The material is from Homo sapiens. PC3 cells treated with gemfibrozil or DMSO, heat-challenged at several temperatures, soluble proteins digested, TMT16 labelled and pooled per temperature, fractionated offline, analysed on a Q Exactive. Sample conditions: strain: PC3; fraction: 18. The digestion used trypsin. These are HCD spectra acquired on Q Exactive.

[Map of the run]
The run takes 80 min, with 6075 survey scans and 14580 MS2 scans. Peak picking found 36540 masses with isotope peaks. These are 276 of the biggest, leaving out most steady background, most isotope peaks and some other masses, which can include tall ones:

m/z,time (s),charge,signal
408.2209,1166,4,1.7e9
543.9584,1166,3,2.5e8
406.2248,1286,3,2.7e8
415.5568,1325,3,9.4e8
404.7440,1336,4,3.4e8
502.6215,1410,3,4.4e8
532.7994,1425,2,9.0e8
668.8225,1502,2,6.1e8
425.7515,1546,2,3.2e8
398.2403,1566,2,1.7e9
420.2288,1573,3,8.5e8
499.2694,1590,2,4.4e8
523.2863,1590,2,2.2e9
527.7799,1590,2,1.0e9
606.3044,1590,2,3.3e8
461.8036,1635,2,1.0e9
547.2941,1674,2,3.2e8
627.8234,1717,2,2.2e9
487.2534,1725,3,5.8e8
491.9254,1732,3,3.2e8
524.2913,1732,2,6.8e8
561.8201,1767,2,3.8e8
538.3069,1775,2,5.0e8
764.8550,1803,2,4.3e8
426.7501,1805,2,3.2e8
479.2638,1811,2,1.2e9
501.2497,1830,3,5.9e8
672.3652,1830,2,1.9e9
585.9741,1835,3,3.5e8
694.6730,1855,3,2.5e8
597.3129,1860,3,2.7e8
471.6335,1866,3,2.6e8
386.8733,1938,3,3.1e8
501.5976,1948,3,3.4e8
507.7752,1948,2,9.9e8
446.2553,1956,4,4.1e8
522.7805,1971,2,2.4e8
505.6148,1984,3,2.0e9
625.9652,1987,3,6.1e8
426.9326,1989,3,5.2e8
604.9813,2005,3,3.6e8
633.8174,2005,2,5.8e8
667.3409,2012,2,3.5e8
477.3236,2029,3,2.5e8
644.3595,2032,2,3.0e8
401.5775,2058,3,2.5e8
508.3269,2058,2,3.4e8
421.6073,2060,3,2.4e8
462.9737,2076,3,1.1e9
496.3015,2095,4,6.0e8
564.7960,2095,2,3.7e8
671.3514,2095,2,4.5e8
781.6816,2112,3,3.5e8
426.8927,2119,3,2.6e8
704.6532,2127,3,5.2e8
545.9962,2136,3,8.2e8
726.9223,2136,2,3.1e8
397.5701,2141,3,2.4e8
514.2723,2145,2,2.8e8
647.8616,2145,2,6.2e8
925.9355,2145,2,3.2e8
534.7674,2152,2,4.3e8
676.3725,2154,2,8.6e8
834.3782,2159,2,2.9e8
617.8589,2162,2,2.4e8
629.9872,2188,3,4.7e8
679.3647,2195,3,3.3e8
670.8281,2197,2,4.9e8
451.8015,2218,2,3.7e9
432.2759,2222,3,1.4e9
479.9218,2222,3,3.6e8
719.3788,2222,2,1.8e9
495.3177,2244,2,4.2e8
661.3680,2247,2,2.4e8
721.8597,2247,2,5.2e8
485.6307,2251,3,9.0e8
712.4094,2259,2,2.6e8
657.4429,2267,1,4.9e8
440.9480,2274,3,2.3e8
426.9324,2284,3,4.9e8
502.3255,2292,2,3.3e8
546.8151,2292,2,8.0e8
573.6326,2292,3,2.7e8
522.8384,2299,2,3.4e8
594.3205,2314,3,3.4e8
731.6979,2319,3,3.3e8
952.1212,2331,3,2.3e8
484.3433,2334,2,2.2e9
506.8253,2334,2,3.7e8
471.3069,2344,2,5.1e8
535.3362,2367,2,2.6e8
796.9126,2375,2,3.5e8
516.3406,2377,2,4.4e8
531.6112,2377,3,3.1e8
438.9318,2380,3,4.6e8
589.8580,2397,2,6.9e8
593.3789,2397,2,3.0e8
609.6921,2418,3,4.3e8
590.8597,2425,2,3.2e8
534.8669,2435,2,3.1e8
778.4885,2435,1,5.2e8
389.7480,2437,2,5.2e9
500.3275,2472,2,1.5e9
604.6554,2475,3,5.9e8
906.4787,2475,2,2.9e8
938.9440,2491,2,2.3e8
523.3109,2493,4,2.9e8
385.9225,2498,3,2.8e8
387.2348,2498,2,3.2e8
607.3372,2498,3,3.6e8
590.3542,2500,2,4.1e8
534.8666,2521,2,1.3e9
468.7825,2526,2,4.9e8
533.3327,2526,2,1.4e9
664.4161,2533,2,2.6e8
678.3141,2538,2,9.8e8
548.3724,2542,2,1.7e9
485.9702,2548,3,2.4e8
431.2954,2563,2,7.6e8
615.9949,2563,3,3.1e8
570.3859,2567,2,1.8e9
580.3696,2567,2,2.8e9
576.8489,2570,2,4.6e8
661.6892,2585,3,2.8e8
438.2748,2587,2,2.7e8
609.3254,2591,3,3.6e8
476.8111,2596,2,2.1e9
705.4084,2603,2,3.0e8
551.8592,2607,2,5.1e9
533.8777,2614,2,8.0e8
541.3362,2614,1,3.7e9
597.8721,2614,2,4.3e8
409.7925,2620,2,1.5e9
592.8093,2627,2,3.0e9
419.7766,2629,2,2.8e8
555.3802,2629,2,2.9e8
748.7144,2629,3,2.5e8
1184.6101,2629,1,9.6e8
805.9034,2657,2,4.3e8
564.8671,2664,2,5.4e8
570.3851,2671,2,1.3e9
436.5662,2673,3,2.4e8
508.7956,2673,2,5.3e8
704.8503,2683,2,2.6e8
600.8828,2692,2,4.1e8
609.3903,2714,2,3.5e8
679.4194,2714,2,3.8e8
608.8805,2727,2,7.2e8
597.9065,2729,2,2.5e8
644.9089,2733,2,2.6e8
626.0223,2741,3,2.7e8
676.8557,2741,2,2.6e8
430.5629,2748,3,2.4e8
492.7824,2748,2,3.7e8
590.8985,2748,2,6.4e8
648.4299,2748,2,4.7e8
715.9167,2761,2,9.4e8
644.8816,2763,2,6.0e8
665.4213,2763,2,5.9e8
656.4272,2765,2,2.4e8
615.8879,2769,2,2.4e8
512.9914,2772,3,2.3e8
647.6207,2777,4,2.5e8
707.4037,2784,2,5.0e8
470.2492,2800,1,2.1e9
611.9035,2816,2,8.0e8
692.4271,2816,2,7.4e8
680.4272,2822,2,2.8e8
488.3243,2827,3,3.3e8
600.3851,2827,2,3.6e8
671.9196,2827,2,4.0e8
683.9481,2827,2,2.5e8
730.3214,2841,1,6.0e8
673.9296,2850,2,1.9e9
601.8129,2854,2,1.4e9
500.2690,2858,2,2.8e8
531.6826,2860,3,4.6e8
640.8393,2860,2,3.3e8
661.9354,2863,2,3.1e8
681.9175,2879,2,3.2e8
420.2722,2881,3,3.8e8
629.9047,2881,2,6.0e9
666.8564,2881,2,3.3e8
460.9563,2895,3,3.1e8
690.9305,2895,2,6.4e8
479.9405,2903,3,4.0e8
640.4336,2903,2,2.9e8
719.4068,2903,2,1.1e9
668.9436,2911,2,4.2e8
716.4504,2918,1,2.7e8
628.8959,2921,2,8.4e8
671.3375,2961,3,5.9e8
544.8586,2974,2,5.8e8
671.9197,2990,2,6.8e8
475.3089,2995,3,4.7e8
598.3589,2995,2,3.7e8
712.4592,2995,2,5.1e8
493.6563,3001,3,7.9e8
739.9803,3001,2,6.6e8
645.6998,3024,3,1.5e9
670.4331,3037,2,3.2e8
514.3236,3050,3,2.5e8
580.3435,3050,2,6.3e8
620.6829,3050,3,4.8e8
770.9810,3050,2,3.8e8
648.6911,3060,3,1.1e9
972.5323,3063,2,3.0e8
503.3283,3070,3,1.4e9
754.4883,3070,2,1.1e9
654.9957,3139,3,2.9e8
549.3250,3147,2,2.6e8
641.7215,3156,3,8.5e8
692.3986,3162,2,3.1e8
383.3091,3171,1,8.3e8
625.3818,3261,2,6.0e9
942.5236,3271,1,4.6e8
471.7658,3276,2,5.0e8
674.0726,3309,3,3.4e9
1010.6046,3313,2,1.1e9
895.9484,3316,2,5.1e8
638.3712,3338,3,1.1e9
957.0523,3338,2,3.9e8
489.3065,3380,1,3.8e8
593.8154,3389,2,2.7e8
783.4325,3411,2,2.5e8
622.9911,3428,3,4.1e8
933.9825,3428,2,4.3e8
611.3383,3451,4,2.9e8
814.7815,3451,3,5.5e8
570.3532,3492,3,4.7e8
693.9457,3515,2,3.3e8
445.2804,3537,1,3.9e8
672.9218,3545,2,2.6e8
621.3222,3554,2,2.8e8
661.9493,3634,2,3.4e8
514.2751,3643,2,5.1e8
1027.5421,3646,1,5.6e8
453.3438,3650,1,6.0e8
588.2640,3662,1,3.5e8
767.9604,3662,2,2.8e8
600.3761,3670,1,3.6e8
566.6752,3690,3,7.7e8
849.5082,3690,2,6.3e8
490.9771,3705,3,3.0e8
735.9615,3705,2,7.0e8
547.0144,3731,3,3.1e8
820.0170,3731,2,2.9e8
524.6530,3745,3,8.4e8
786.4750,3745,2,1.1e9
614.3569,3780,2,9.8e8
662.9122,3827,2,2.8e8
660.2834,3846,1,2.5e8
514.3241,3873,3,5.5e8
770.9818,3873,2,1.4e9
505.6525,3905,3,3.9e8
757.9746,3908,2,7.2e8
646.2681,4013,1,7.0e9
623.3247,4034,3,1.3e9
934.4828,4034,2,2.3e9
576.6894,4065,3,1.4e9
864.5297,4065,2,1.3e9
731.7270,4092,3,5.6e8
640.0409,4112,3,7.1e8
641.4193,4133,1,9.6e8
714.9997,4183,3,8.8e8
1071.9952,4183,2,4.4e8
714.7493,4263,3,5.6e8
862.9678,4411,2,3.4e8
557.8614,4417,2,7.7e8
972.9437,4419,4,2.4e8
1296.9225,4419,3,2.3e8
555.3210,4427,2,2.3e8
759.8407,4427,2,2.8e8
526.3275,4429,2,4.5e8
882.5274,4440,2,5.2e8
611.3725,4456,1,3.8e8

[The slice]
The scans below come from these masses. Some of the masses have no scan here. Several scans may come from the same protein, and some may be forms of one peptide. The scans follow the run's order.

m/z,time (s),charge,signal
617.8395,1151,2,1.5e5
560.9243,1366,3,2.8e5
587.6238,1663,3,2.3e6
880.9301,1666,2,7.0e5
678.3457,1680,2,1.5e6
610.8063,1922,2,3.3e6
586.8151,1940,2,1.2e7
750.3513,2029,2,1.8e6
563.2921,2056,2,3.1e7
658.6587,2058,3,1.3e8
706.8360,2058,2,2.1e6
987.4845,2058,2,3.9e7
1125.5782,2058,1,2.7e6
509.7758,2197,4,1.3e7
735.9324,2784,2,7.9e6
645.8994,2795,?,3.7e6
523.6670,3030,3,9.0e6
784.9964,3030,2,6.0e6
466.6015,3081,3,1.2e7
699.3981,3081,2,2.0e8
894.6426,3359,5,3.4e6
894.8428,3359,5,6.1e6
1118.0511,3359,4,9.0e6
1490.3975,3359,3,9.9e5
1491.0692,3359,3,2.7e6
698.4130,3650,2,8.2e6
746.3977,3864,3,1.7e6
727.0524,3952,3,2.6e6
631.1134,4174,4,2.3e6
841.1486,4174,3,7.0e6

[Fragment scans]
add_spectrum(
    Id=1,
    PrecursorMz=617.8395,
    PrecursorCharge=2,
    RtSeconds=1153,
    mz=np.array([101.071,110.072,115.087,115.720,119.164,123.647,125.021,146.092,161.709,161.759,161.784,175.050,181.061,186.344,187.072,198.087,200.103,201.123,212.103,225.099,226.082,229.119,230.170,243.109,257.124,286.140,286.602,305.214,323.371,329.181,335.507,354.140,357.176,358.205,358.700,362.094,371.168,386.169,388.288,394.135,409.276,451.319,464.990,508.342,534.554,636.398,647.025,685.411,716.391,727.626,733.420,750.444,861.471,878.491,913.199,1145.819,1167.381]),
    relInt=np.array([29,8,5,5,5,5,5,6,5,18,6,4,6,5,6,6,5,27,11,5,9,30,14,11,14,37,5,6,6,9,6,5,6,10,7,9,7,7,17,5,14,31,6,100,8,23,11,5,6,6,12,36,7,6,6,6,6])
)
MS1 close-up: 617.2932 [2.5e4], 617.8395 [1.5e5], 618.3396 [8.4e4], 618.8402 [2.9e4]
Best candidate: VEGAQNQGK(tmtpro) (99%)
Fragment assignments: 451.319 y1; 508.342 y2; 636.398 y3; 750.444 y4; 878.491 y5; 229.119 b2; 286.140 b3; 357.176 b4; 733.420 y4-NH3; 861.471 y5-NH3; 201.123 a2; 329.181 a4; 187.072 internal EG; 200.103 internal AQ; 243.109 internal QN; 257.124 internal GAQ; 371.168 internal QNQ; 386.169 internal EGAQ; 101.071 imm(Q); 305.214 whole tag

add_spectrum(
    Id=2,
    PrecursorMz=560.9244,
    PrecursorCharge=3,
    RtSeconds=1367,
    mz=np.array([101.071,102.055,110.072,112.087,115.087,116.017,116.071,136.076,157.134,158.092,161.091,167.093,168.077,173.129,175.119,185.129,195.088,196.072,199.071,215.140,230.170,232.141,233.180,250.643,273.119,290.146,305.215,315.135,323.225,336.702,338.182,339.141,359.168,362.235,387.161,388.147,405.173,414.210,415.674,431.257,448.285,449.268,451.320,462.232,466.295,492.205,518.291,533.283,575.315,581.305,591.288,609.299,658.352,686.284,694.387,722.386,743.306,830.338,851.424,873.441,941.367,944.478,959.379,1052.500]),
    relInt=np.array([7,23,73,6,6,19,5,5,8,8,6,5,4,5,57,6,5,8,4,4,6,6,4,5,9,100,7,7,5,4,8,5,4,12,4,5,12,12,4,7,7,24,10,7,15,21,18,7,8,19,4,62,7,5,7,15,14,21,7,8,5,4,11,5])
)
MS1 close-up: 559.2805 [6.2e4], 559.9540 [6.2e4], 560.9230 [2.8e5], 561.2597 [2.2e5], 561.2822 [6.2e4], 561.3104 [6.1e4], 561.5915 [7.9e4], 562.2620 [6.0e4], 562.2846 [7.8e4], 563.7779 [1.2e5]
Best candidate: (tmtpro)-GSC(cam)LESGGHSN(deam)DR (99%)
Fragment assignments: 175.119 y1; 290.146 y2; 405.173 y3; 492.205 y4; 315.135 y5 2+; 686.284 y6; 743.306 y7; 830.338 y8; 415.674 y8 2+; 959.379 y9; 362.235 b1; 449.268 b2; 609.299 b3; 722.386 b4; 851.424 b5; 1052.500 b8; 158.092 y1-NH3; 273.119 y2-NH3; 387.161 y3-H2O; 388.147 y3-NH3; 941.367 y9-H2O; 431.257 b2-H2O; 591.288 b3-H2O; 581.305 a3; 694.387 a4; 167.093 internal GH-CO; 195.088 internal GH; 339.141 internal SGGH; 102.055 imm(E); 110.072 imm(H); 112.087 imm(R-NH3); 305.215 whole tag

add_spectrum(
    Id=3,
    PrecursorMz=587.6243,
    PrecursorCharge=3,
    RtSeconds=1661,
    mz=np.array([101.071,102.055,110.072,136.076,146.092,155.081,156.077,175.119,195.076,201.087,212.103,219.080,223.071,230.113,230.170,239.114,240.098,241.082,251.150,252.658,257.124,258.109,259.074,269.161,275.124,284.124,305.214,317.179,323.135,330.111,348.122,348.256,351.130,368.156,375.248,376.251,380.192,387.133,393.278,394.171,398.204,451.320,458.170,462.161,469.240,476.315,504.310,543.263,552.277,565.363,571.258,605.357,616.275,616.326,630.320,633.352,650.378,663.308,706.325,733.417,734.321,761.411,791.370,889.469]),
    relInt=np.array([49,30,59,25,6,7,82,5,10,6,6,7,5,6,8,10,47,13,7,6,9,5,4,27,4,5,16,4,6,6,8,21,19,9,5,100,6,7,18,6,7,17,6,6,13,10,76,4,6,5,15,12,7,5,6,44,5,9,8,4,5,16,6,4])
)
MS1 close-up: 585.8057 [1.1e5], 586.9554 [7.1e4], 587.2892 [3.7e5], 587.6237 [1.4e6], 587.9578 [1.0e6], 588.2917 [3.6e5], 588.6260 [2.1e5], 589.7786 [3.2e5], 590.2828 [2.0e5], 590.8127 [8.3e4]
Best candidate: (tmtpro)-AQEQQQQM(ox)AELH (99%)
Fragment assignments: 156.077 y1; 269.161 y2; 398.204 y3; 469.240 y4; 616.275 y5; 376.251 b1; 504.310 b2; 633.352 b3; 761.411 b4; 889.469 b5; 251.150 y2-H2O; 380.192 y3-H2O; 552.277 y5-CH4SO; 616.326 b3-NH3; 348.256 a1; 476.315 a2; 605.357 a3; 733.417 a4; 201.087 internal AE; 219.080 internal M(ox)A; 230.113 internal QE-CO; 240.098 internal QE-H2O; 257.124 internal QQ; 258.109 internal QE; 330.111 internal M(ox)AE-H2O; 348.122 internal M(ox)AE; 101.071 imm(Q); 102.055 imm(E); 110.072 imm(H); 305.214 whole tag

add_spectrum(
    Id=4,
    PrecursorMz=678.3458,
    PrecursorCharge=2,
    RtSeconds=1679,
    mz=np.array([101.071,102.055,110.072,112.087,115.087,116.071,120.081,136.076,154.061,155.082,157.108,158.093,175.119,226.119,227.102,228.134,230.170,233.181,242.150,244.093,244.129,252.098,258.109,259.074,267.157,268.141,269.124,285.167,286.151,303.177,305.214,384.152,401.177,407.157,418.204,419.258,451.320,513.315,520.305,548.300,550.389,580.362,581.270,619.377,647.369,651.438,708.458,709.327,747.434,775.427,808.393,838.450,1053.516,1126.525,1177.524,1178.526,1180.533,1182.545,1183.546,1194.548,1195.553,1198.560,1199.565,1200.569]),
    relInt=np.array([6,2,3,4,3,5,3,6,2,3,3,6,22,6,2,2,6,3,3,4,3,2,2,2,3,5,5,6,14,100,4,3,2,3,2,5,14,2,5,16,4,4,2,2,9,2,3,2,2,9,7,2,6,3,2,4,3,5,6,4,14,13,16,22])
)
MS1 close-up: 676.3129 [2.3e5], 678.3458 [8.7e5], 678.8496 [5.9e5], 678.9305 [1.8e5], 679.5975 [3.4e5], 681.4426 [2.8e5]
Best candidate: (tmtpro)-NEVQYDQR (99%)
Fragment assignments: 175.119 y1; 303.177 y2; 418.204 y3; 581.270 y4; 709.327 y5; 808.393 y6; 419.258 b1; 548.300 b2; 647.369 b3; 775.427 b4; 1053.516 b6; 157.108 y1-H2O; 158.093 y1-NH3; 285.167 y2-H2O; 286.151 y2-NH3; 401.177 y3-NH3; 520.305 a2; 619.377 a3; 747.434 a4; 228.134 internal VQ; 244.093 internal DQ; 407.157 internal QYD; 101.071 imm(Q); 102.055 imm(E); 112.087 imm(R-NH3); 136.076 imm(Y); 305.214 whole tag

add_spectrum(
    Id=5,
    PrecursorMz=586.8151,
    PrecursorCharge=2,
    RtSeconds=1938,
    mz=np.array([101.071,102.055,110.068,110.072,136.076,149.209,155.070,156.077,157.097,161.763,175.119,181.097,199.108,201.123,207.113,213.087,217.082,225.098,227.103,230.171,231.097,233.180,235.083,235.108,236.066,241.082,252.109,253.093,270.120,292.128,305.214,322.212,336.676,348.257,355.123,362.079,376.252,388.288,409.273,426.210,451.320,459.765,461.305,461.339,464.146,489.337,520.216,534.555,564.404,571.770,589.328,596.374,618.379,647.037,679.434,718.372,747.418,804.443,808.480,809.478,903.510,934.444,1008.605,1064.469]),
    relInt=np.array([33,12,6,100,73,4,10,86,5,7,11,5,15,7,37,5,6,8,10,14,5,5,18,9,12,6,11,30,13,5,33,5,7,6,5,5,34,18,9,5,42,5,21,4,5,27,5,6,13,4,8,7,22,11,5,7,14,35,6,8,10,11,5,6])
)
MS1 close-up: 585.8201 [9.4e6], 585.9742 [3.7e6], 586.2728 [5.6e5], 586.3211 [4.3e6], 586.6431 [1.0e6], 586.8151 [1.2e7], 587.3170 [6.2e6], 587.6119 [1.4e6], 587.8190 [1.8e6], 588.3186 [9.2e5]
Best candidate: (tmtpro)-AIEEGVNH (99%)
Fragment assignments: 156.077 y1; 270.120 y2; 426.210 y4; 376.252 b1; 489.337 b2; 618.379 b3; 747.418 b4; 804.443 b5; 903.510 b6; 252.109 y2-H2O; 253.093 y2-NH3; 348.257 a1; 461.339 a2; 102.055 imm(E); 110.072 imm(H); 305.214 whole tag

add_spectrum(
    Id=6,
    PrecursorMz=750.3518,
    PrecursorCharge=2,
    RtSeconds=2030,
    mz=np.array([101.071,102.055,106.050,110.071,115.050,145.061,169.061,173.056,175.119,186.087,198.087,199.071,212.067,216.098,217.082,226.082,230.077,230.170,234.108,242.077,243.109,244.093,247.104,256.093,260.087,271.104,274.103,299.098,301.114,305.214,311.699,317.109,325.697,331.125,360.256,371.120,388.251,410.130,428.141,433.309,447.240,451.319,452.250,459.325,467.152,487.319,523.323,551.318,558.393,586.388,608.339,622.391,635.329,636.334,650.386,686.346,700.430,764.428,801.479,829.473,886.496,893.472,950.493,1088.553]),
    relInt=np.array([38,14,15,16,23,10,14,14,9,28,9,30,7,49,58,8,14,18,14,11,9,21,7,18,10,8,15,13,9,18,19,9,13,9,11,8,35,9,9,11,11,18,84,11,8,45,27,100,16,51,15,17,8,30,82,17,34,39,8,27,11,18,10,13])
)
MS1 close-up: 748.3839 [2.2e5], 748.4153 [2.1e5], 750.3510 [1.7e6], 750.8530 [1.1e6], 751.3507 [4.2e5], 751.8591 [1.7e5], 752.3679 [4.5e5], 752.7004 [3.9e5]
Best candidate: (tmtpro)-M(ox)VVNEGSDGGQS (99%)
Fragment assignments: 106.050 y1; 234.108 y2; 452.250 b1; 551.318 b2; 650.386 b3; 764.428 b4; 893.472 b5; 950.493 b6; 216.098 y2-H2O; 217.082 y2-NH3; 274.103 y3-NH3; 331.125 y4-NH3; 487.319 b2-CH4SO; 586.388 b3-CH4SO; 700.430 b4-CH4SO; 829.473 b5-CH4SO; 886.496 b6-CH4SO; 1088.553 b8-CH4SO; 523.323 a2; 622.391 a3; 230.077 internal DGG; 242.077 internal GSD-H2O; 243.109 internal GGQ; 260.087 internal GSD; 301.114 internal NEG; 317.109 internal GSDG; 101.071 imm(Q); 102.055 imm(E); 305.214 whole tag

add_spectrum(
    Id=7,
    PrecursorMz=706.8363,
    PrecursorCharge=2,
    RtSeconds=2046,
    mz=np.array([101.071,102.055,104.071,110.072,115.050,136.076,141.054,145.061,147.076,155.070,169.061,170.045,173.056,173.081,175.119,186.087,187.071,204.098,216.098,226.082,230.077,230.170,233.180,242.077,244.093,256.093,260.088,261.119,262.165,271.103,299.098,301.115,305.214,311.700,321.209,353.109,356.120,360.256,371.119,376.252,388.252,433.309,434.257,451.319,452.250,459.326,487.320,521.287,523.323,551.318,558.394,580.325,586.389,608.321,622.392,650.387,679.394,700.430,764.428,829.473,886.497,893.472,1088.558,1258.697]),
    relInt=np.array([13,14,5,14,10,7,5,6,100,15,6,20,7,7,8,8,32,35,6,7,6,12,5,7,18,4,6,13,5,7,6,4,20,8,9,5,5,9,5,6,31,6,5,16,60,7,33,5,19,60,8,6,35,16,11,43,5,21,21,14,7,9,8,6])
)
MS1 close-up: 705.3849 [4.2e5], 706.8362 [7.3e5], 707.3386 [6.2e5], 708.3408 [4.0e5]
Against scan 6, this peptide measures about 87.03 Da lighter. Recurring here: scan 6's b1, b2, b3, b4 and b5. Shifted by that mass: that scan's y2 to 147.076 (y1 here).
Best candidate: (tmtpro)-M(ox)VVNEGSDGGQ (99%)
Fragment assignments: 147.076 y1; 204.098 y2; 261.119 y3; 452.250 b1; 551.318 b2; 650.387 b3; 764.428 b4; 893.472 b5; 186.087 y2-H2O; 187.071 y2-NH3; 244.093 y3-NH3; 487.320 b2-CH4SO; 586.389 b3-CH4SO; 700.430 b4-CH4SO; 829.473 b5-CH4SO; 886.497 b6-CH4SO; 1088.558 b8-CH4SO; 523.323 a2; 622.392 a3; 115.050 internal GG; 145.061 internal GS; 173.056 internal DG; 230.077 internal DGG; 242.077 internal GSD-H2O; 260.088 internal GSD; 301.115 internal NEG; 101.071 imm(Q); 102.055 imm(E); 305.214 whole tag

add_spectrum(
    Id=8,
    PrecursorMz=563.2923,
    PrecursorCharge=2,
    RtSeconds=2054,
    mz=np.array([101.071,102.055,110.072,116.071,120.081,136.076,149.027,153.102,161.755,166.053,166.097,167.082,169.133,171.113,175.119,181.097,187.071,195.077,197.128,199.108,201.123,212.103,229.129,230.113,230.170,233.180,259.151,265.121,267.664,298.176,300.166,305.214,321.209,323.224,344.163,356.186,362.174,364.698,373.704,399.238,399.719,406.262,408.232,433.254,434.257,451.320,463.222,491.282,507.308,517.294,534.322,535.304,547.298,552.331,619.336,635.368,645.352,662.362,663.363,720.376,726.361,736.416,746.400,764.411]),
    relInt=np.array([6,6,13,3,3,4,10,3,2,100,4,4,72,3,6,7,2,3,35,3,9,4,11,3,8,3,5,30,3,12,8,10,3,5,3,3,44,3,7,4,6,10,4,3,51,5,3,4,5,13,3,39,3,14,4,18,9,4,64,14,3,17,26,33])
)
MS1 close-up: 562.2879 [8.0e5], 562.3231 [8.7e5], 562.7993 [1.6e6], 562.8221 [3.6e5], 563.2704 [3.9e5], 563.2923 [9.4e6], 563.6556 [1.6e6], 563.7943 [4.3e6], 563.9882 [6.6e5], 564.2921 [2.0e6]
Best candidate: (tmtpro)-ETQTPVM(ox) (99%)
Fragment assignments: 166.053 y1; 265.121 y2; 362.174 y3; 463.222 y4; 434.257 b1; 535.304 b2; 663.363 b3; 764.411 b4; 201.123 y2-CH4SO; 298.176 y3-CH4SO; 344.163 y3-H2O; 517.294 b2-H2O; 645.352 b3-H2O; 746.400 b4-H2O; 406.262 a1; 507.308 a2; 635.368 a3; 736.416 a4; 169.133 internal PV-CO; 171.113 internal TP-CO; 181.097 internal TP-H2O; 197.128 internal PV; 199.108 internal TP; 212.103 internal TQ-H2O; 230.113 internal TQ; 101.071 imm(Q); 102.055 imm(E); 305.214 whole tag

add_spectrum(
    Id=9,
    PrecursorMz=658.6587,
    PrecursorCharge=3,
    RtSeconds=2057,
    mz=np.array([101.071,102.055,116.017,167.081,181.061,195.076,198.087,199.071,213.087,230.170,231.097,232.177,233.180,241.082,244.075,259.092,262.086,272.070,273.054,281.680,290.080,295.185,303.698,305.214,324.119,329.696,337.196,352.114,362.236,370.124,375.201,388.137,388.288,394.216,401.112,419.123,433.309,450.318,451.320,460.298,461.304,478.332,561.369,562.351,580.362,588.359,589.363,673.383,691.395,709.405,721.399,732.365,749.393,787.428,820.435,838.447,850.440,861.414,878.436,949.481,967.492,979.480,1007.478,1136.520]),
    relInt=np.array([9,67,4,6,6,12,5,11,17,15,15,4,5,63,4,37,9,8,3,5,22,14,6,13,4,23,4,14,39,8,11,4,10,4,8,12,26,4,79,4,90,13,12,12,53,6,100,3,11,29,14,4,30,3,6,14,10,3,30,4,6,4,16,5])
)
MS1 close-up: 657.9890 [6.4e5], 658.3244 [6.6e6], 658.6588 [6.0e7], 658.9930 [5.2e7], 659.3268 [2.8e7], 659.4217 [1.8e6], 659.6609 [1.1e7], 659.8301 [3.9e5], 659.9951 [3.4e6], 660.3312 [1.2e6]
Best candidate: (tmtpro)-GVQC(cam)EEEEEEK(tmtpro) (99%)
Fragment assignments: 451.320 y1; 580.362 y2; 709.405 y3; 838.447 y4; 967.492 y5; 362.236 b1; 461.304 b2; 589.363 b3; 749.393 b4; 878.436 b5; 1007.478 b6; 1136.520 b7; 562.351 y2-H2O; 281.680 y2-H2O 2+; 691.395 y3-H2O; 820.435 y4-H2O; 949.481 y5-H2O; 732.365 b4-NH3; 861.414 b5-NH3; 433.309 a2; 561.369 a3; 721.399 a4; 850.440 a5; 979.480 a6; 231.097 internal EE-CO; 241.082 internal EE-H2O; 259.092 internal EE; 262.086 internal C(cam)E-CO; 272.070 internal C(cam)E-H2O; 290.080 internal C(cam)E; 370.124 internal EEE-H2O; 388.137 internal EEE; 401.112 internal C(cam)EE-H2O; 419.123 internal C(cam)EE; 101.071 imm(Q); 102.055 imm(E); 305.214 whole tag

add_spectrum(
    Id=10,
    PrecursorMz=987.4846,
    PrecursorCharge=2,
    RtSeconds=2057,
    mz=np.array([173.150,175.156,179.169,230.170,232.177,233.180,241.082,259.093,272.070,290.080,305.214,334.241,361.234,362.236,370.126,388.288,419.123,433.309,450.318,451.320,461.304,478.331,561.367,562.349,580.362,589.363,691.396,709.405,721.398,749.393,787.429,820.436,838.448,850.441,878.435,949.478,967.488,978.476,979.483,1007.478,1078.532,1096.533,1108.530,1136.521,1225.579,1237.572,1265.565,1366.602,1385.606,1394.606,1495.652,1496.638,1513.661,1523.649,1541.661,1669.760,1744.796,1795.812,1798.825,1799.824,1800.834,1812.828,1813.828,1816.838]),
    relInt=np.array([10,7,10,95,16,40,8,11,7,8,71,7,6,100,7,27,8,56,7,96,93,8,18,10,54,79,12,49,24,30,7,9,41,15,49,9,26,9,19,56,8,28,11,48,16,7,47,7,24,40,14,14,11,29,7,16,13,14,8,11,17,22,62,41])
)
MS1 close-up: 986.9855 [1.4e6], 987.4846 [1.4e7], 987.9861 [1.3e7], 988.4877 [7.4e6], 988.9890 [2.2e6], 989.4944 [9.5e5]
Same neutral mass as scan 9, at another charge and at about the same time. Recurring here: that scan's b5, b6, b7, y1, y2, y3, y4 and y5.
Best candidate: (tmtpro)-GVQC(cam)EEEEEEK(tmtpro) (99%)
Fragment assignments: 451.320 y1; 580.362 y2; 709.405 y3; 838.448 y4; 967.488 y5; 1096.533 y6; 1225.579 y7; 1385.606 y8; 1513.661 y9; 362.236 b1; 461.304 b2; 589.363 b3; 749.393 b4; 878.435 b5; 1007.478 b6; 1136.521 b7; 1265.565 b8; 1394.606 b9; 1523.649 b10; 562.349 y2-H2O; 691.396 y3-H2O; 820.436 y4-H2O; 949.478 y5-H2O; 1078.532 y6-H2O; 1495.652 y9-H2O; 1496.638 y9-NH3; 334.241 a1; 433.309 a2; 561.367 a3; 721.398 a4; 850.441 a5; 979.483 a6; 1108.530 a7; 1237.572 a8; 1366.602 a9; 978.476 precursor-H2O 2+; 241.082 internal EE-H2O; 259.093 internal EE; 272.070 internal C(cam)E-H2O; 290.080 internal C(cam)E; 419.123 internal C(cam)EE; 305.214 whole tag

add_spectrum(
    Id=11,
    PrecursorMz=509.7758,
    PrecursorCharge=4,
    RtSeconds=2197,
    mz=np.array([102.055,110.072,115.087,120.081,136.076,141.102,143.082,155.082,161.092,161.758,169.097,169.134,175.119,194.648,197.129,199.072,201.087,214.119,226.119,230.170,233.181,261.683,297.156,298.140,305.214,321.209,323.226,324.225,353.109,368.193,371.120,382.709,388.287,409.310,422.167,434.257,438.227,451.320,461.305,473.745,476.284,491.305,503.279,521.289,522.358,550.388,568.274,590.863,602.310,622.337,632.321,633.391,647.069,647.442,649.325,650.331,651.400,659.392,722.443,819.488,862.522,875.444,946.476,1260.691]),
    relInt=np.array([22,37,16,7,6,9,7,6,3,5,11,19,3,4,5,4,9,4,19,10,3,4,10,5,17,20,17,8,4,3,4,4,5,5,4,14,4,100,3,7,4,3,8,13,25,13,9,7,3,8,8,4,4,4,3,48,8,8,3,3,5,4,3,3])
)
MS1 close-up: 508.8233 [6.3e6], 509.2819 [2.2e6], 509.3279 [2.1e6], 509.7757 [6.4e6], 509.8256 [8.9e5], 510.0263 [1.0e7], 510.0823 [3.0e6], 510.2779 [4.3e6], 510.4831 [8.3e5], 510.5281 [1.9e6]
Best candidate: (tmtpro)-ESEPQAAAEPAEAK(tmtpro) (99%)
Fragment assignments: 451.320 y1; 522.358 y2; 261.683 y2 2+; 651.400 y3; 722.443 y4; 819.488 y5; 434.257 b1; 521.289 b2; 650.331 b3; 875.444 b5; 946.476 b6; 633.391 y3-H2O; 503.279 b2-H2O; 632.321 b3-H2O; 622.337 a3; 214.119 internal AAA; 297.156 internal PQA; 298.140 internal AEP; 368.193 internal PQAA; 568.274 internal PQAAAE; 102.055 imm(E); 305.214 whole tag

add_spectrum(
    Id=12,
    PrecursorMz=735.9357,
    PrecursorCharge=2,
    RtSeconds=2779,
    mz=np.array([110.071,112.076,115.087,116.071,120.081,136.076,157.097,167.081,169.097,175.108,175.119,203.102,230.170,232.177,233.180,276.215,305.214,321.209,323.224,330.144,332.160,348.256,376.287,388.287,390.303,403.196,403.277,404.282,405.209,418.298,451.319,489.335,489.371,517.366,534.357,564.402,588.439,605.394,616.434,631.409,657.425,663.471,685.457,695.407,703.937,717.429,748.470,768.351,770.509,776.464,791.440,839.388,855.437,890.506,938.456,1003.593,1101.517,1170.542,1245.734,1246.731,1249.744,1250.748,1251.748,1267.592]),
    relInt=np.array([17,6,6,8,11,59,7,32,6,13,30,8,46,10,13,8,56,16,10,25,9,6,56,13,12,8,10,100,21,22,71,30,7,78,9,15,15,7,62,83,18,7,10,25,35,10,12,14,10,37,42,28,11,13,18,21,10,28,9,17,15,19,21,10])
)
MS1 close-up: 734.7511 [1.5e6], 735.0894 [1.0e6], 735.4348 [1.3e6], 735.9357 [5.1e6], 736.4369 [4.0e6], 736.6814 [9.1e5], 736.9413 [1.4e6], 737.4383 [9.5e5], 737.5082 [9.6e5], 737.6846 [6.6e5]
Best candidate: (tmtpro)-VLVC(cam)PM(ox)K(tmtpro) (95%)
Fragment assignments: 451.319 y1; 695.407 y3; 855.437 y4; 404.282 b1; 517.366 b2; 616.434 b3; 776.464 b4; 534.357 y2-CH4SO; 631.409 y3-CH4SO; 791.440 y4-CH4SO; 890.506 y5-CH4SO; 1003.593 y6-CH4SO; 376.287 a1; 489.371 a2; 588.439 a3; 748.470 a4; 703.937 precursor-CH4SO 2+; 305.214 whole tag

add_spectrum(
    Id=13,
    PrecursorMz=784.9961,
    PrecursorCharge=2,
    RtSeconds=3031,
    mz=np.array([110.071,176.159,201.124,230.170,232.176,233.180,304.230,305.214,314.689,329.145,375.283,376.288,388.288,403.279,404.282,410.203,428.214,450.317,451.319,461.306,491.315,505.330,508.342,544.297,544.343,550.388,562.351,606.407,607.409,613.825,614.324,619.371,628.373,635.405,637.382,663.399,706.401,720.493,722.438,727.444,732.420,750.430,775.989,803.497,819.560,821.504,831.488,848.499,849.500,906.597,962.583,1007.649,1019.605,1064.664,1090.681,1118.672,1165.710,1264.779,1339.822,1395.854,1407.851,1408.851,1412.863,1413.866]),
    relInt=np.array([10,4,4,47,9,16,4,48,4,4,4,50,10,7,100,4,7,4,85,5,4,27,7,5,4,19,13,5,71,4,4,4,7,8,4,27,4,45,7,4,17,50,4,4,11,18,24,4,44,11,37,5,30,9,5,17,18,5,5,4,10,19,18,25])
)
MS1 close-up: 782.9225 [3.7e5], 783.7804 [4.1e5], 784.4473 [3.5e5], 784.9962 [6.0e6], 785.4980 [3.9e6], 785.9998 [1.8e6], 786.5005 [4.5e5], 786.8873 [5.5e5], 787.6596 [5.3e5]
Best candidate: (tmtpro)-VTGTSVLGVK(tmtpro) (99%)
Fragment assignments: 451.319 y1; 550.388 y2; 607.409 y3; 720.493 y4; 819.560 y5; 906.597 y6; 1007.649 y7; 1064.664 y8; 1165.710 y9; 404.282 b1; 505.330 b2; 562.351 b3; 663.399 b4; 750.430 b5; 849.500 b6; 962.583 b7; 1019.605 b8; 1118.672 b9; 544.343 b3-H2O; 732.420 b5-H2O; 831.488 b6-H2O; 376.288 a1; 635.405 a4; 722.438 a5; 821.504 a6; 1090.681 a9; 775.989 precursor-H2O 2+; 305.214 whole tag

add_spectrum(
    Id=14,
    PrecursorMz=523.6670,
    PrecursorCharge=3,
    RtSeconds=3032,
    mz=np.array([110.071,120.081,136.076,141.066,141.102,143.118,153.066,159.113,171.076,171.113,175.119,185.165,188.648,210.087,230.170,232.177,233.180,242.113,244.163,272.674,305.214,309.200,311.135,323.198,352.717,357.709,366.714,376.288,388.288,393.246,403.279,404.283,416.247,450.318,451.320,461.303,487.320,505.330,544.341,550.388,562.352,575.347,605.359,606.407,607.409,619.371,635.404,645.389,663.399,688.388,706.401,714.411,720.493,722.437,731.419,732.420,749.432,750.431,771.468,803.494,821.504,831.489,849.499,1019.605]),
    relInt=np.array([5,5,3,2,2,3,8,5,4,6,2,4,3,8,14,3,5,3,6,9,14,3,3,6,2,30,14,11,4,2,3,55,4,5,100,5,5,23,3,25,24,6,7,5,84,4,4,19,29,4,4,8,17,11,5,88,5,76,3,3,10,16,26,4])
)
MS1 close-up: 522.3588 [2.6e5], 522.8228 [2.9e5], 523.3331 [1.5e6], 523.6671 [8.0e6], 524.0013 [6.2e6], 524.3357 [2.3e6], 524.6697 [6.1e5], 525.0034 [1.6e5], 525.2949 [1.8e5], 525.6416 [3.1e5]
Same neutral mass as scan 13, in a different charge state and at about the same time. Shared peaks include scan 13's b4, b5, b6, b8, y1, y2, y3 and y4.
Best candidate: (tmtpro)-VTGTSVLGVK(tmtpro) (99%)
Fragment assignments: 451.320 y1; 550.388 y2; 607.409 y3; 720.493 y4; 404.283 b1; 505.330 b2; 562.352 b3; 663.399 b4; 750.431 b5; 849.499 b6; 1019.605 b8; 487.320 b2-H2O; 544.341 b3-H2O; 645.389 b4-H2O; 732.420 b5-H2O; 831.489 b6-H2O; 376.288 a1; 635.404 a4; 722.437 a5; 821.504 a6; 143.118 internal LG-CO; 171.113 internal LG; 305.214 whole tag

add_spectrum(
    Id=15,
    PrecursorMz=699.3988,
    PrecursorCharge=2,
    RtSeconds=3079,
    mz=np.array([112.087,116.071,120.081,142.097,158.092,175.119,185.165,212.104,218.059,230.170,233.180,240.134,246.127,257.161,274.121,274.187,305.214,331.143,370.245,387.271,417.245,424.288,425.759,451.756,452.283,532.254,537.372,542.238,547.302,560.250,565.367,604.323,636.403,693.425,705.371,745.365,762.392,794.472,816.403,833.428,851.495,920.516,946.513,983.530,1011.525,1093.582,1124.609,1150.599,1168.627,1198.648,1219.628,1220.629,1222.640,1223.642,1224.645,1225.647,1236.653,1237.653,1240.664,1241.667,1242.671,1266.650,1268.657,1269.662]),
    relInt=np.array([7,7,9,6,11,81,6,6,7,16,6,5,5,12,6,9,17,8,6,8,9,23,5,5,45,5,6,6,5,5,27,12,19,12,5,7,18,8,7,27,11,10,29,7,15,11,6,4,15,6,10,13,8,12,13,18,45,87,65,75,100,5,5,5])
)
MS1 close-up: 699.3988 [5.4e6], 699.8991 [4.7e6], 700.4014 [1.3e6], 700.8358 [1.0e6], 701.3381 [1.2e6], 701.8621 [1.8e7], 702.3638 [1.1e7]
Best candidate: (tmtpro)-FIAGTGC(cam)LVR (99%)
Fragment assignments: 175.119 y1; 274.187 y2; 387.271 y3; 547.302 y4; 604.323 y5; 705.371 y6; 762.392 y7; 833.428 y8; 946.513 y9; 452.283 b1; 565.367 b2; 636.403 b3; 693.425 b4; 794.472 b5; 851.495 b6; 1011.525 b7; 1124.609 b8; 158.092 y1-NH3; 257.161 y2-NH3; 370.245 y3-NH3; 745.365 y7-NH3; 816.403 y8-NH3; 424.288 a1; 537.372 a2; 983.530 a7; 331.143 internal GC(cam)L; 112.087 imm(R-NH3); 120.081 imm(F); 305.214 whole tag

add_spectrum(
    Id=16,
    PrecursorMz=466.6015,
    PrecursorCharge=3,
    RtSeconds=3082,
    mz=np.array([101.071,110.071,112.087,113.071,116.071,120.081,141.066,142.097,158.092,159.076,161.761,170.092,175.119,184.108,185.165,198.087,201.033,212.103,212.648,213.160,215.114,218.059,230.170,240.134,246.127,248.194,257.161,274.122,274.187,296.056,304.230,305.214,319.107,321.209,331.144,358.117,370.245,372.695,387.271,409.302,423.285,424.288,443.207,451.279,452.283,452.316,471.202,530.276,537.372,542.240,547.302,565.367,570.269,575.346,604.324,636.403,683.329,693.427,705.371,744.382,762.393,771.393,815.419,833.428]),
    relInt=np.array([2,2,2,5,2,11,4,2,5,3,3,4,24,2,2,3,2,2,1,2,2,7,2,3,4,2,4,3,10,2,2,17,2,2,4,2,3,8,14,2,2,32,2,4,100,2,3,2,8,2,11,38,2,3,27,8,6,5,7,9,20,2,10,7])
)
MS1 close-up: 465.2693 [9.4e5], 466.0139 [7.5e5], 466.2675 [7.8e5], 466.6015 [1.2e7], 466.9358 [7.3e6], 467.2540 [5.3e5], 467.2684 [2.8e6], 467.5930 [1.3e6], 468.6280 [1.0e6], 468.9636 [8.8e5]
The same neutral mass as scan 15, at another charge and at about the same time. The peaks in common include scan 15's y1, y2, y3, y4, y5, y6, y7 and y8.
Best candidate: (tmtpro)-FIAGTGC(cam)LVR (99%)
Fragment assignments: 175.119 y1; 274.187 y2; 387.271 y3; 547.302 y4; 604.324 y5; 705.371 y6; 762.393 y7; 833.428 y8; 452.283 b1; 565.367 b2; 636.403 b3; 693.427 b4; 158.092 y1-NH3; 257.161 y2-NH3; 370.245 y3-NH3; 530.276 y4-NH3; 744.382 y7-H2O; 372.695 y7-H2O 2+; 815.419 y8-H2O; 424.288 a1; 537.372 a2; 141.066 internal GT-H2O; 159.076 internal GT; 185.165 internal LV-CO; 213.160 internal LV; 218.059 internal GC(cam); 246.127 internal C(cam)L-CO; 274.122 internal C(cam)L; 319.107 internal TGC(cam); 331.144 internal GC(cam)L; 112.087 imm(R-NH3); 120.081 imm(F); 305.214 whole tag

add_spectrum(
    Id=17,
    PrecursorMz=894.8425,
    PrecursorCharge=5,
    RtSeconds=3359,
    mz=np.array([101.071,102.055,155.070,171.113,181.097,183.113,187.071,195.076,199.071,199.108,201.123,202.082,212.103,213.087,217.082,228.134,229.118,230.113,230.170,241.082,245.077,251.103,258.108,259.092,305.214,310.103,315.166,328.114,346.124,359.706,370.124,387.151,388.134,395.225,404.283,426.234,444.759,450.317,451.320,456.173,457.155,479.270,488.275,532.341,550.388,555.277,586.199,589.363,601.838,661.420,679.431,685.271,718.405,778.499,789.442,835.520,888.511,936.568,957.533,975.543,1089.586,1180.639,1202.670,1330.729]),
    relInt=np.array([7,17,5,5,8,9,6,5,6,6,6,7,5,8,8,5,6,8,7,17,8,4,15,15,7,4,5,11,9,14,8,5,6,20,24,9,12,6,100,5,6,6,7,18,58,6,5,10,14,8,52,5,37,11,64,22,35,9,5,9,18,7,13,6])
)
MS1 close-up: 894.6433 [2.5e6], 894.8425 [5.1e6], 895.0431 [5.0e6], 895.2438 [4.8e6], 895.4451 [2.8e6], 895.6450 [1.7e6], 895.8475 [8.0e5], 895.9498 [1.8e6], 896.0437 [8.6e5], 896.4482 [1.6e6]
Best candidate: (tmtpro)-VQGEAVSNIQENTQTPTVQEESEEEEVDETGVEVK(tmtpro) at M+1 (95%)
Fragment assignments: 451.320 y1; 550.388 y2; 679.431 y3; 778.499 y4; 835.520 y5; 936.568 y6; 1180.639 y8; 404.283 b1; 532.341 b2; 589.363 b3; 718.405 b4; 789.442 b5; 888.511 b6; 975.543 b7; 1089.586 b8; 1202.670 b9; 1330.729 b10; 661.420 y3-H2O; 957.533 b7-H2O; 171.113 internal AV; 181.097 internal TP-H2O; 183.113 internal TV-H2O; 187.071 internal GE; 199.071 internal ES-H2O; 199.108 internal TP; 201.123 internal TV; 202.082 internal SN; 212.103 internal TQ-H2O; 217.082 internal ES; 228.134 internal NI; 229.118 internal EV; 230.113 internal TQ; 241.082 internal EE-H2O; 245.077 internal DE; 258.108 internal QE; 259.092 internal EE; 315.166 internal SNI; 328.114 internal EES-H2O; 346.124 internal EES; 370.124 internal EEE-H2O; 387.151 internal QEE; 388.134 internal EEE; 426.234 internal PTVQ; 555.277 internal PTVQE; 101.071 imm(Q); 102.055 imm(E); 305.214 whole tag

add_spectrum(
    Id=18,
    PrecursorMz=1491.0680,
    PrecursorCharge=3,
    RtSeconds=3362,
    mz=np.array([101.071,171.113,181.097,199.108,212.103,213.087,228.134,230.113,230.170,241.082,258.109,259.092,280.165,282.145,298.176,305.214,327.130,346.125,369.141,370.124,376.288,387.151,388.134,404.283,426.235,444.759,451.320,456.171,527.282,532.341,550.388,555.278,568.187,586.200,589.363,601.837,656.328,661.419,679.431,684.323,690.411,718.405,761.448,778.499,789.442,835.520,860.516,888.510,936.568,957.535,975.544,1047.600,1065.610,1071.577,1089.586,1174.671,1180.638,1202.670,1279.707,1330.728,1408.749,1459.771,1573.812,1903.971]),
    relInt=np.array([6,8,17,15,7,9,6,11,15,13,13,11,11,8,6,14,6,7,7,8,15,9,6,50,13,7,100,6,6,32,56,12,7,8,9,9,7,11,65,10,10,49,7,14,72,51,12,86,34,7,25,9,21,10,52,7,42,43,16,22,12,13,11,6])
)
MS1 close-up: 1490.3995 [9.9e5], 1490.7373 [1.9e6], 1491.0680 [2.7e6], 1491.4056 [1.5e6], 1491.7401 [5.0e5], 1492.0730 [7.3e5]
Best candidate: (tmtpro)-VQGEAVSNIQENTQTPTVQEESEEEEVDETGVEVK(tmtpro) at M+2 (99%)
Fragment assignments: 451.320 y1; 550.388 y2; 679.431 y3; 778.499 y4; 835.520 y5; 936.568 y6; 1065.610 y7; 1180.638 y8; 1279.707 y9; 1408.749 y10; 404.283 b1; 532.341 b2; 589.363 b3; 718.405 b4; 789.442 b5; 888.510 b6; 975.544 b7; 1089.586 b8; 1202.670 b9; 1330.728 b10; 1459.771 b11; 1573.812 b12; 1903.971 b15; 661.419 y3-H2O; 1047.600 y7-H2O; 957.535 b7-H2O; 1071.577 b8-H2O; 376.288 a1; 690.411 a4; 761.448 a5; 860.516 a6; 1174.671 a9; 171.113 internal AV; 181.097 internal TP-H2O; 199.108 internal TP; 212.103 internal TQ-H2O; 228.134 internal NI; 230.113 internal TQ; 241.082 internal EE-H2O; 258.109 internal QE; 259.092 internal EE; 280.165 internal PTV-H2O; 298.176 internal PTV; 346.125 internal EES; 369.141 internal QEE-H2O; 370.124 internal EEE-H2O; 387.151 internal QEE; 388.134 internal EEE; 426.235 internal PTVQ; 555.278 internal PTVQE; 684.323 internal PTVQEE; 101.071 imm(Q); 305.214 whole tag

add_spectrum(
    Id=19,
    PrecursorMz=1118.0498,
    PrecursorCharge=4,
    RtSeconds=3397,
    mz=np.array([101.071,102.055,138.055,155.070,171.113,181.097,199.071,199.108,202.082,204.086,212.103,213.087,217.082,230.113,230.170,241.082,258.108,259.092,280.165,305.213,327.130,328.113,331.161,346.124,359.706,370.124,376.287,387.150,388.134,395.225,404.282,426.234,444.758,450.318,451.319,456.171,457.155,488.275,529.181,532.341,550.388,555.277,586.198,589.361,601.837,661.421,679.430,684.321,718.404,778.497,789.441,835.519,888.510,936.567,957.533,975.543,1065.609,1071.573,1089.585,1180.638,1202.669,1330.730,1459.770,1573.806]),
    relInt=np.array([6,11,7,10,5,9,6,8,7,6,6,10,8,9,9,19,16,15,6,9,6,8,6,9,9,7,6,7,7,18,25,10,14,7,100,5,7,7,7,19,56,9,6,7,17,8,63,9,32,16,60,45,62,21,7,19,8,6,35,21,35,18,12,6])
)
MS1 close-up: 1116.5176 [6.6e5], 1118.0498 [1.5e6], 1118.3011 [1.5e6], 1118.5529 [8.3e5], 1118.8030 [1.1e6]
Best candidate: (tmtpro)-VQGEAVSNIQENTQTPTVQEESEEEEVDETGVEVK(tmtpro) (99%)
Fragment assignments: 451.319 y1; 550.388 y2; 679.430 y3; 778.497 y4; 835.519 y5; 936.567 y6; 1065.609 y7; 1180.638 y8; 404.282 b1; 532.341 b2; 589.361 b3; 718.404 b4; 789.441 b5; 888.510 b6; 975.543 b7; 1089.585 b8; 1202.669 b9; 1330.730 b10; 1459.770 b11; 1573.806 b12; 661.421 y3-H2O; 957.533 b7-H2O; 1071.573 b8-H2O; 376.287 a1; 171.113 internal AV; 181.097 internal TP-H2O; 199.071 internal ES-H2O; 199.108 internal TP; 202.082 internal SN; 212.103 internal TQ-H2O; 217.082 internal ES; 230.113 internal TQ; 241.082 internal EE-H2O; 258.108 internal QE; 259.092 internal EE; 328.113 internal EES-H2O; 331.161 internal TQT; 346.124 internal EES; 370.124 internal EEE-H2O; 387.150 internal QEE; 388.134 internal EEE; 426.234 internal PTVQ; 555.277 internal PTVQE; 684.321 internal PTVQEE; 101.071 imm(Q); 102.055 imm(E); 305.213 whole tag

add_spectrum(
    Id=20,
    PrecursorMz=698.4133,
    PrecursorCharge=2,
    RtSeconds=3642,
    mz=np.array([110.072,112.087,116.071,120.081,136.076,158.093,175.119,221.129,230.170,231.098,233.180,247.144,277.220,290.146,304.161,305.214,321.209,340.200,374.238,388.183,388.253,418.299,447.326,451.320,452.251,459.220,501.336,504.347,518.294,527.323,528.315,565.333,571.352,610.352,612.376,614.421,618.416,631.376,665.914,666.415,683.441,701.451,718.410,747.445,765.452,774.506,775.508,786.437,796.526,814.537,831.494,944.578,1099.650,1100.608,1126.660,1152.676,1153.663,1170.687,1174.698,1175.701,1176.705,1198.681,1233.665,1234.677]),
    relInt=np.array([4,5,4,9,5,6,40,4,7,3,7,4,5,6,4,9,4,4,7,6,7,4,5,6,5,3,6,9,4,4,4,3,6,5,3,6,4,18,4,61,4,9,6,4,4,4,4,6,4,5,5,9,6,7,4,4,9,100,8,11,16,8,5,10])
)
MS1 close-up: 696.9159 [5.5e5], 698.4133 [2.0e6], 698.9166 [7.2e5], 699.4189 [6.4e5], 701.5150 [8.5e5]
Best candidate: (tmtpro)-M(ox)LISILTER (99%)
Fragment assignments: 175.119 y1; 304.161 y2; 518.294 y4; 631.376 y5; 718.410 y6; 831.494 y7; 944.578 y8; 452.251 b1; 565.333 b2; 765.452 b4; 158.093 y1-NH3; 388.183 y3-NH3; 501.336 b2-CH4SO; 614.421 b3-CH4SO; 701.451 b4-CH4SO; 747.445 b4-H2O; 814.537 b5-CH4SO; 666.415 precursor-CH4SO 2+; 112.087 imm(R-NH3); 305.214 whole tag

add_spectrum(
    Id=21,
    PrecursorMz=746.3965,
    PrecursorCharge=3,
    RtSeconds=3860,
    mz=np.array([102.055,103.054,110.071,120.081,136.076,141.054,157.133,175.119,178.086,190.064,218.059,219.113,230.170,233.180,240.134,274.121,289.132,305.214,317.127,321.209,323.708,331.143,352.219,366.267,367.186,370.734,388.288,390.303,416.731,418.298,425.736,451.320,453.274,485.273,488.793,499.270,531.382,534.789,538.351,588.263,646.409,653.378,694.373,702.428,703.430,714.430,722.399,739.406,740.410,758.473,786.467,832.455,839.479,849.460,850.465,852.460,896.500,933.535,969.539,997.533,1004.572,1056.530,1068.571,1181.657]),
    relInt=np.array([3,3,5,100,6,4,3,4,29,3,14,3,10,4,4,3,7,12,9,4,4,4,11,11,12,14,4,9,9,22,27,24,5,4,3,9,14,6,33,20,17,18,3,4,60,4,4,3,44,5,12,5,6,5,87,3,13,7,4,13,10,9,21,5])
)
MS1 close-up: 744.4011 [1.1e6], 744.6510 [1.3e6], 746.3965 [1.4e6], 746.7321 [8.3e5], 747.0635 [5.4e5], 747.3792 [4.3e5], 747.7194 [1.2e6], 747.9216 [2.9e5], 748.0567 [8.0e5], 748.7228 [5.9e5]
Best candidate: (tmtpro)-ILDGM(ox)FAIC(cam)GVSDSK(tmtpro) (99%)
Fragment assignments: 451.320 y1; 538.351 y2; 653.378 y3; 740.410 y4; 839.479 y5; 896.500 y6; 1056.530 y7; 418.298 b1; 531.382 b2; 646.409 b3; 703.430 b4; 850.465 b5; 997.533 b6; 1068.571 b7; 1181.657 b8; 722.399 y4-H2O; 786.467 b5-CH4SO; 832.455 b5-H2O; 933.535 b6-CH4SO; 1004.572 b7-CH4SO; 390.303 a1; 969.539 a6; 190.064 internal C(cam)G-CO; 218.059 internal C(cam)G; 219.113 internal FA; 274.121 internal IC(cam); 317.127 internal C(cam)GV; 331.143 internal IC(cam)G; 120.081 imm(F); 305.214 whole tag

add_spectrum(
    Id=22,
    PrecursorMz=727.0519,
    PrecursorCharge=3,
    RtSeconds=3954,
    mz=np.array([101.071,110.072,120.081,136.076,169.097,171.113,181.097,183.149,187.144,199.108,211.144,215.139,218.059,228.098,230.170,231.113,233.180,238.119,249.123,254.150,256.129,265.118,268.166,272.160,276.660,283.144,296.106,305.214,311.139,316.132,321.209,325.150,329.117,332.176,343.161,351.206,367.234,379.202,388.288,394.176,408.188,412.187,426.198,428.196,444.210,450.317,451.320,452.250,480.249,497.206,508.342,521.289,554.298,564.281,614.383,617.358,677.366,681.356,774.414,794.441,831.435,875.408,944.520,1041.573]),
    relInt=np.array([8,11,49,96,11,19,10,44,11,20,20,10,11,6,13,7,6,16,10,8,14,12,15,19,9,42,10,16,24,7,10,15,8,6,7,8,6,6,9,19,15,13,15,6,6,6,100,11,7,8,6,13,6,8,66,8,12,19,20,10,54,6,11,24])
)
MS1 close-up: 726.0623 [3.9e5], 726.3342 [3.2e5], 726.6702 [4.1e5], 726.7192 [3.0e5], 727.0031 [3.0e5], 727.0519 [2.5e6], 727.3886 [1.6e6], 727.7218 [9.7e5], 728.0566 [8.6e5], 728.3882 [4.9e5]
Best candidate: YFTLGLPTGSTPLGC(cam)YK(tmtpro) (99%)
Fragment assignments: 451.320 y1; 614.383 y2; 774.414 y3; 831.435 y4; 944.520 y5; 1041.573 y6; 521.289 y6 2+; 311.139 b2; 412.187 b3; 379.202 y3-NH3 2+; 394.176 b3-H2O; 564.281 b5-H2O; 677.366 b6-H2O; 283.144 a2; 171.113 internal LG; 181.097 internal PT-H2O; 183.149 internal LP-CO; 187.144 internal TL-CO; 199.108 internal PT; 211.144 internal LP; 215.139 internal TL; 218.059 internal GC(cam); 231.113 internal FT-H2O; 238.119 internal PTG-H2O; 249.123 internal FT; 254.150 internal TLG-H2O; 256.129 internal PTG; 268.166 internal GLP; 272.160 internal TLG; 343.161 internal PTGS; 428.196 internal PLGC(cam); 444.210 internal PTGST; 120.081 imm(F); 136.076 imm(Y); 305.214 whole tag

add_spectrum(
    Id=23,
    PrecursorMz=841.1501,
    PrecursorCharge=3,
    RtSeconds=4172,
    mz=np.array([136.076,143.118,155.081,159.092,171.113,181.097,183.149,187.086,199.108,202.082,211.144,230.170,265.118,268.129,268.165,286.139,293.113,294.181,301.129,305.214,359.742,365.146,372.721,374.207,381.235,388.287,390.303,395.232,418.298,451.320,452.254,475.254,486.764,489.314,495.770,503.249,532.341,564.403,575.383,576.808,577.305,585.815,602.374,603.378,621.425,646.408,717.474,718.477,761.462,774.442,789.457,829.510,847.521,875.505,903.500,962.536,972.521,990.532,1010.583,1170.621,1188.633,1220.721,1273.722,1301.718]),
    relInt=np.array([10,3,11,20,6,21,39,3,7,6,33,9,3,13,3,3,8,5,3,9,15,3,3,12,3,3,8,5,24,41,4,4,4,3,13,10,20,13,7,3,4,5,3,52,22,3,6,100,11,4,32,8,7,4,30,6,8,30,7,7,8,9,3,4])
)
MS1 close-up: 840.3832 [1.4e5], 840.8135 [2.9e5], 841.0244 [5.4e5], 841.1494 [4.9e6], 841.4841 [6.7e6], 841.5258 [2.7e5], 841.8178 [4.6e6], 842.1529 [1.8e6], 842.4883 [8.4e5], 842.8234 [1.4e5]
Best candidate: (tmtpro)-INAWNSPTLPIYEPGLK(tmtpro) (99%)
Fragment assignments: 451.320 y1; 564.403 y2; 621.425 y3; 718.477 y4; 359.742 y4 2+; 847.521 y5; 1010.583 y6; 1220.721 y8; 418.298 b1; 532.341 b2; 603.378 b3; 789.457 b4; 903.500 b5; 990.532 b6; 1188.633 b8; 1301.718 b9; 829.510 y5-H2O; 972.521 b6-H2O; 1170.621 b8-H2O; 390.303 a1; 575.383 a3; 761.462 a4; 875.505 a5; 962.536 a6; 1273.722 a9; 143.118 internal GL-CO; 155.081 internal PG; 171.113 internal GL; 181.097 internal PT-H2O; 183.149 internal LP-CO; 199.108 internal PT; 202.082 internal NS; 211.144 internal LP; 265.118 internal YE-CO; 268.129 internal SPT-H2O; 268.165 internal PGL; 286.139 internal SPT; 293.113 internal YE; 301.129 internal WN; 374.207 internal PIY; 503.249 internal PIYE; 136.076 imm(Y); 159.092 imm(W); 305.214 whole tag

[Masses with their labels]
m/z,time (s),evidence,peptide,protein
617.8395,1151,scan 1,VEGAQNQGK(tmtpro),RRBP1
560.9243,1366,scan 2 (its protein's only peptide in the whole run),(tmtpro)-GSC(cam)LESGGHSN(deam)DR,Uncharacterized protein FLJ45252 (Q6ZSR9) (rests on one peptide)
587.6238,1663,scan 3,(tmtpro)-AQEQQQQM(ox)AELH,RRBP1
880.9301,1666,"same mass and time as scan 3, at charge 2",(tmtpro)-AQEQQQQM(ox)AELH,RRBP1
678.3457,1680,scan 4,(tmtpro)-NEVQYDQR,SNW1
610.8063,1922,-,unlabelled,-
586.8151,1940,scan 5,(tmtpro)-AIEEGVNH,GNPDA1 (or a close relative)
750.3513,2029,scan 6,(tmtpro)-M(ox)VVNEGSDGGQS,HINT1
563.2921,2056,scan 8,(tmtpro)-ETQTPVM(ox),DYNC1I2
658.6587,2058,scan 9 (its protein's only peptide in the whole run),(tmtpro)-GVQC(cam)EEEEEEK(tmtpro),GPHN (rests on one peptide)
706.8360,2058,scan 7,(tmtpro)-M(ox)VVNEGSDGGQ,HINT1
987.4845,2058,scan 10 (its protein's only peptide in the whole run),(tmtpro)-GVQC(cam)EEEEEEK(tmtpro),GPHN (rests on one peptide)
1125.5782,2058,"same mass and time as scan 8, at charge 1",(tmtpro)-ETQTPVM(ox),DYNC1I2
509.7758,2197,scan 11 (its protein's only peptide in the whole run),(tmtpro)-ESEPQAAAEPAEAK(tmtpro),BASP1 (rests on one peptide)
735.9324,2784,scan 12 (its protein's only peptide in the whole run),(tmtpro)-VLVC(cam)PM(ox)K(tmtpro),RBBP5 (rests on one peptide)
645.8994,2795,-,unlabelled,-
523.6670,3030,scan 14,(tmtpro)-VTGTSVLGVK(tmtpro),PSMB4
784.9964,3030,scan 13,(tmtpro)-VTGTSVLGVK(tmtpro),PSMB4
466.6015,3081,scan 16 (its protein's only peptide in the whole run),(tmtpro)-FIAGTGC(cam)LVR,PGP (rests on one peptide)
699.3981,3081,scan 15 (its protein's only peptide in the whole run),(tmtpro)-FIAGTGC(cam)LVR,PGP (rests on one peptide)
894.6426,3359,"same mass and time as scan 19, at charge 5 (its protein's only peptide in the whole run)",(tmtpro)-VQGEAVSNIQENTQTPTVQEESEEEEVDETGVEVK(tmtpro),NACA (rests on one peptide)
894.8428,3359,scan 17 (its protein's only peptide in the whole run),(tmtpro)-VQGEAVSNIQENTQTPTVQEESEEEEVDETGVEVK(tmtpro) at M+1,NACA (rests on one peptide)
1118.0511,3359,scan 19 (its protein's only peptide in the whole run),(tmtpro)-VQGEAVSNIQENTQTPTVQEESEEEEVDETGVEVK(tmtpro),NACA (rests on one peptide)
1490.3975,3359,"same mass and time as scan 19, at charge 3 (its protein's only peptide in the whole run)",(tmtpro)-VQGEAVSNIQENTQTPTVQEESEEEEVDETGVEVK(tmtpro),NACA (rests on one peptide)
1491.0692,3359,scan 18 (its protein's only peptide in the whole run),(tmtpro)-VQGEAVSNIQENTQTPTVQEESEEEEVDETGVEVK(tmtpro) at M+2,NACA (rests on one peptide)
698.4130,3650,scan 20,(tmtpro)-M(ox)LISILTER,ANXA3
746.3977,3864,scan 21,(tmtpro)-ILDGM(ox)FAIC(cam)GVSDSK(tmtpro),HARS1
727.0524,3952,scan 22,YFTLGLPTGSTPLGC(cam)YK(tmtpro),GNPDA1 (or a close relative)
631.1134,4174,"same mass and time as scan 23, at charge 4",(tmtpro)-INAWNSPTLPIYEPGLK(tmtpro),UGDH
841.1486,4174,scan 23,(tmtpro)-INAWNSPTLPIYEPGLK(tmtpro),UGDH

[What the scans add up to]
- Scans 1 and 3: 2 peptides of Ribosome-binding protein 1 (RRBP1, Q9P2E9). These scans cover residues 302-310 and 908-919 of its 1410 residues.
- Scans 5 and 22: 2 peptides of Glucosamine-6-phosphate deaminase 1 (GNPDA1, P46926). These scans cover residues 34-50 and 215-222 of its 289 residues. Each could also come from a close relative.
- Scans 6 and 7: 2 peptides of Adenosine 5'-monophosphoramidase HINT1 (HINT1, P49773). These scans cover residues 96-107 of its 126 residues.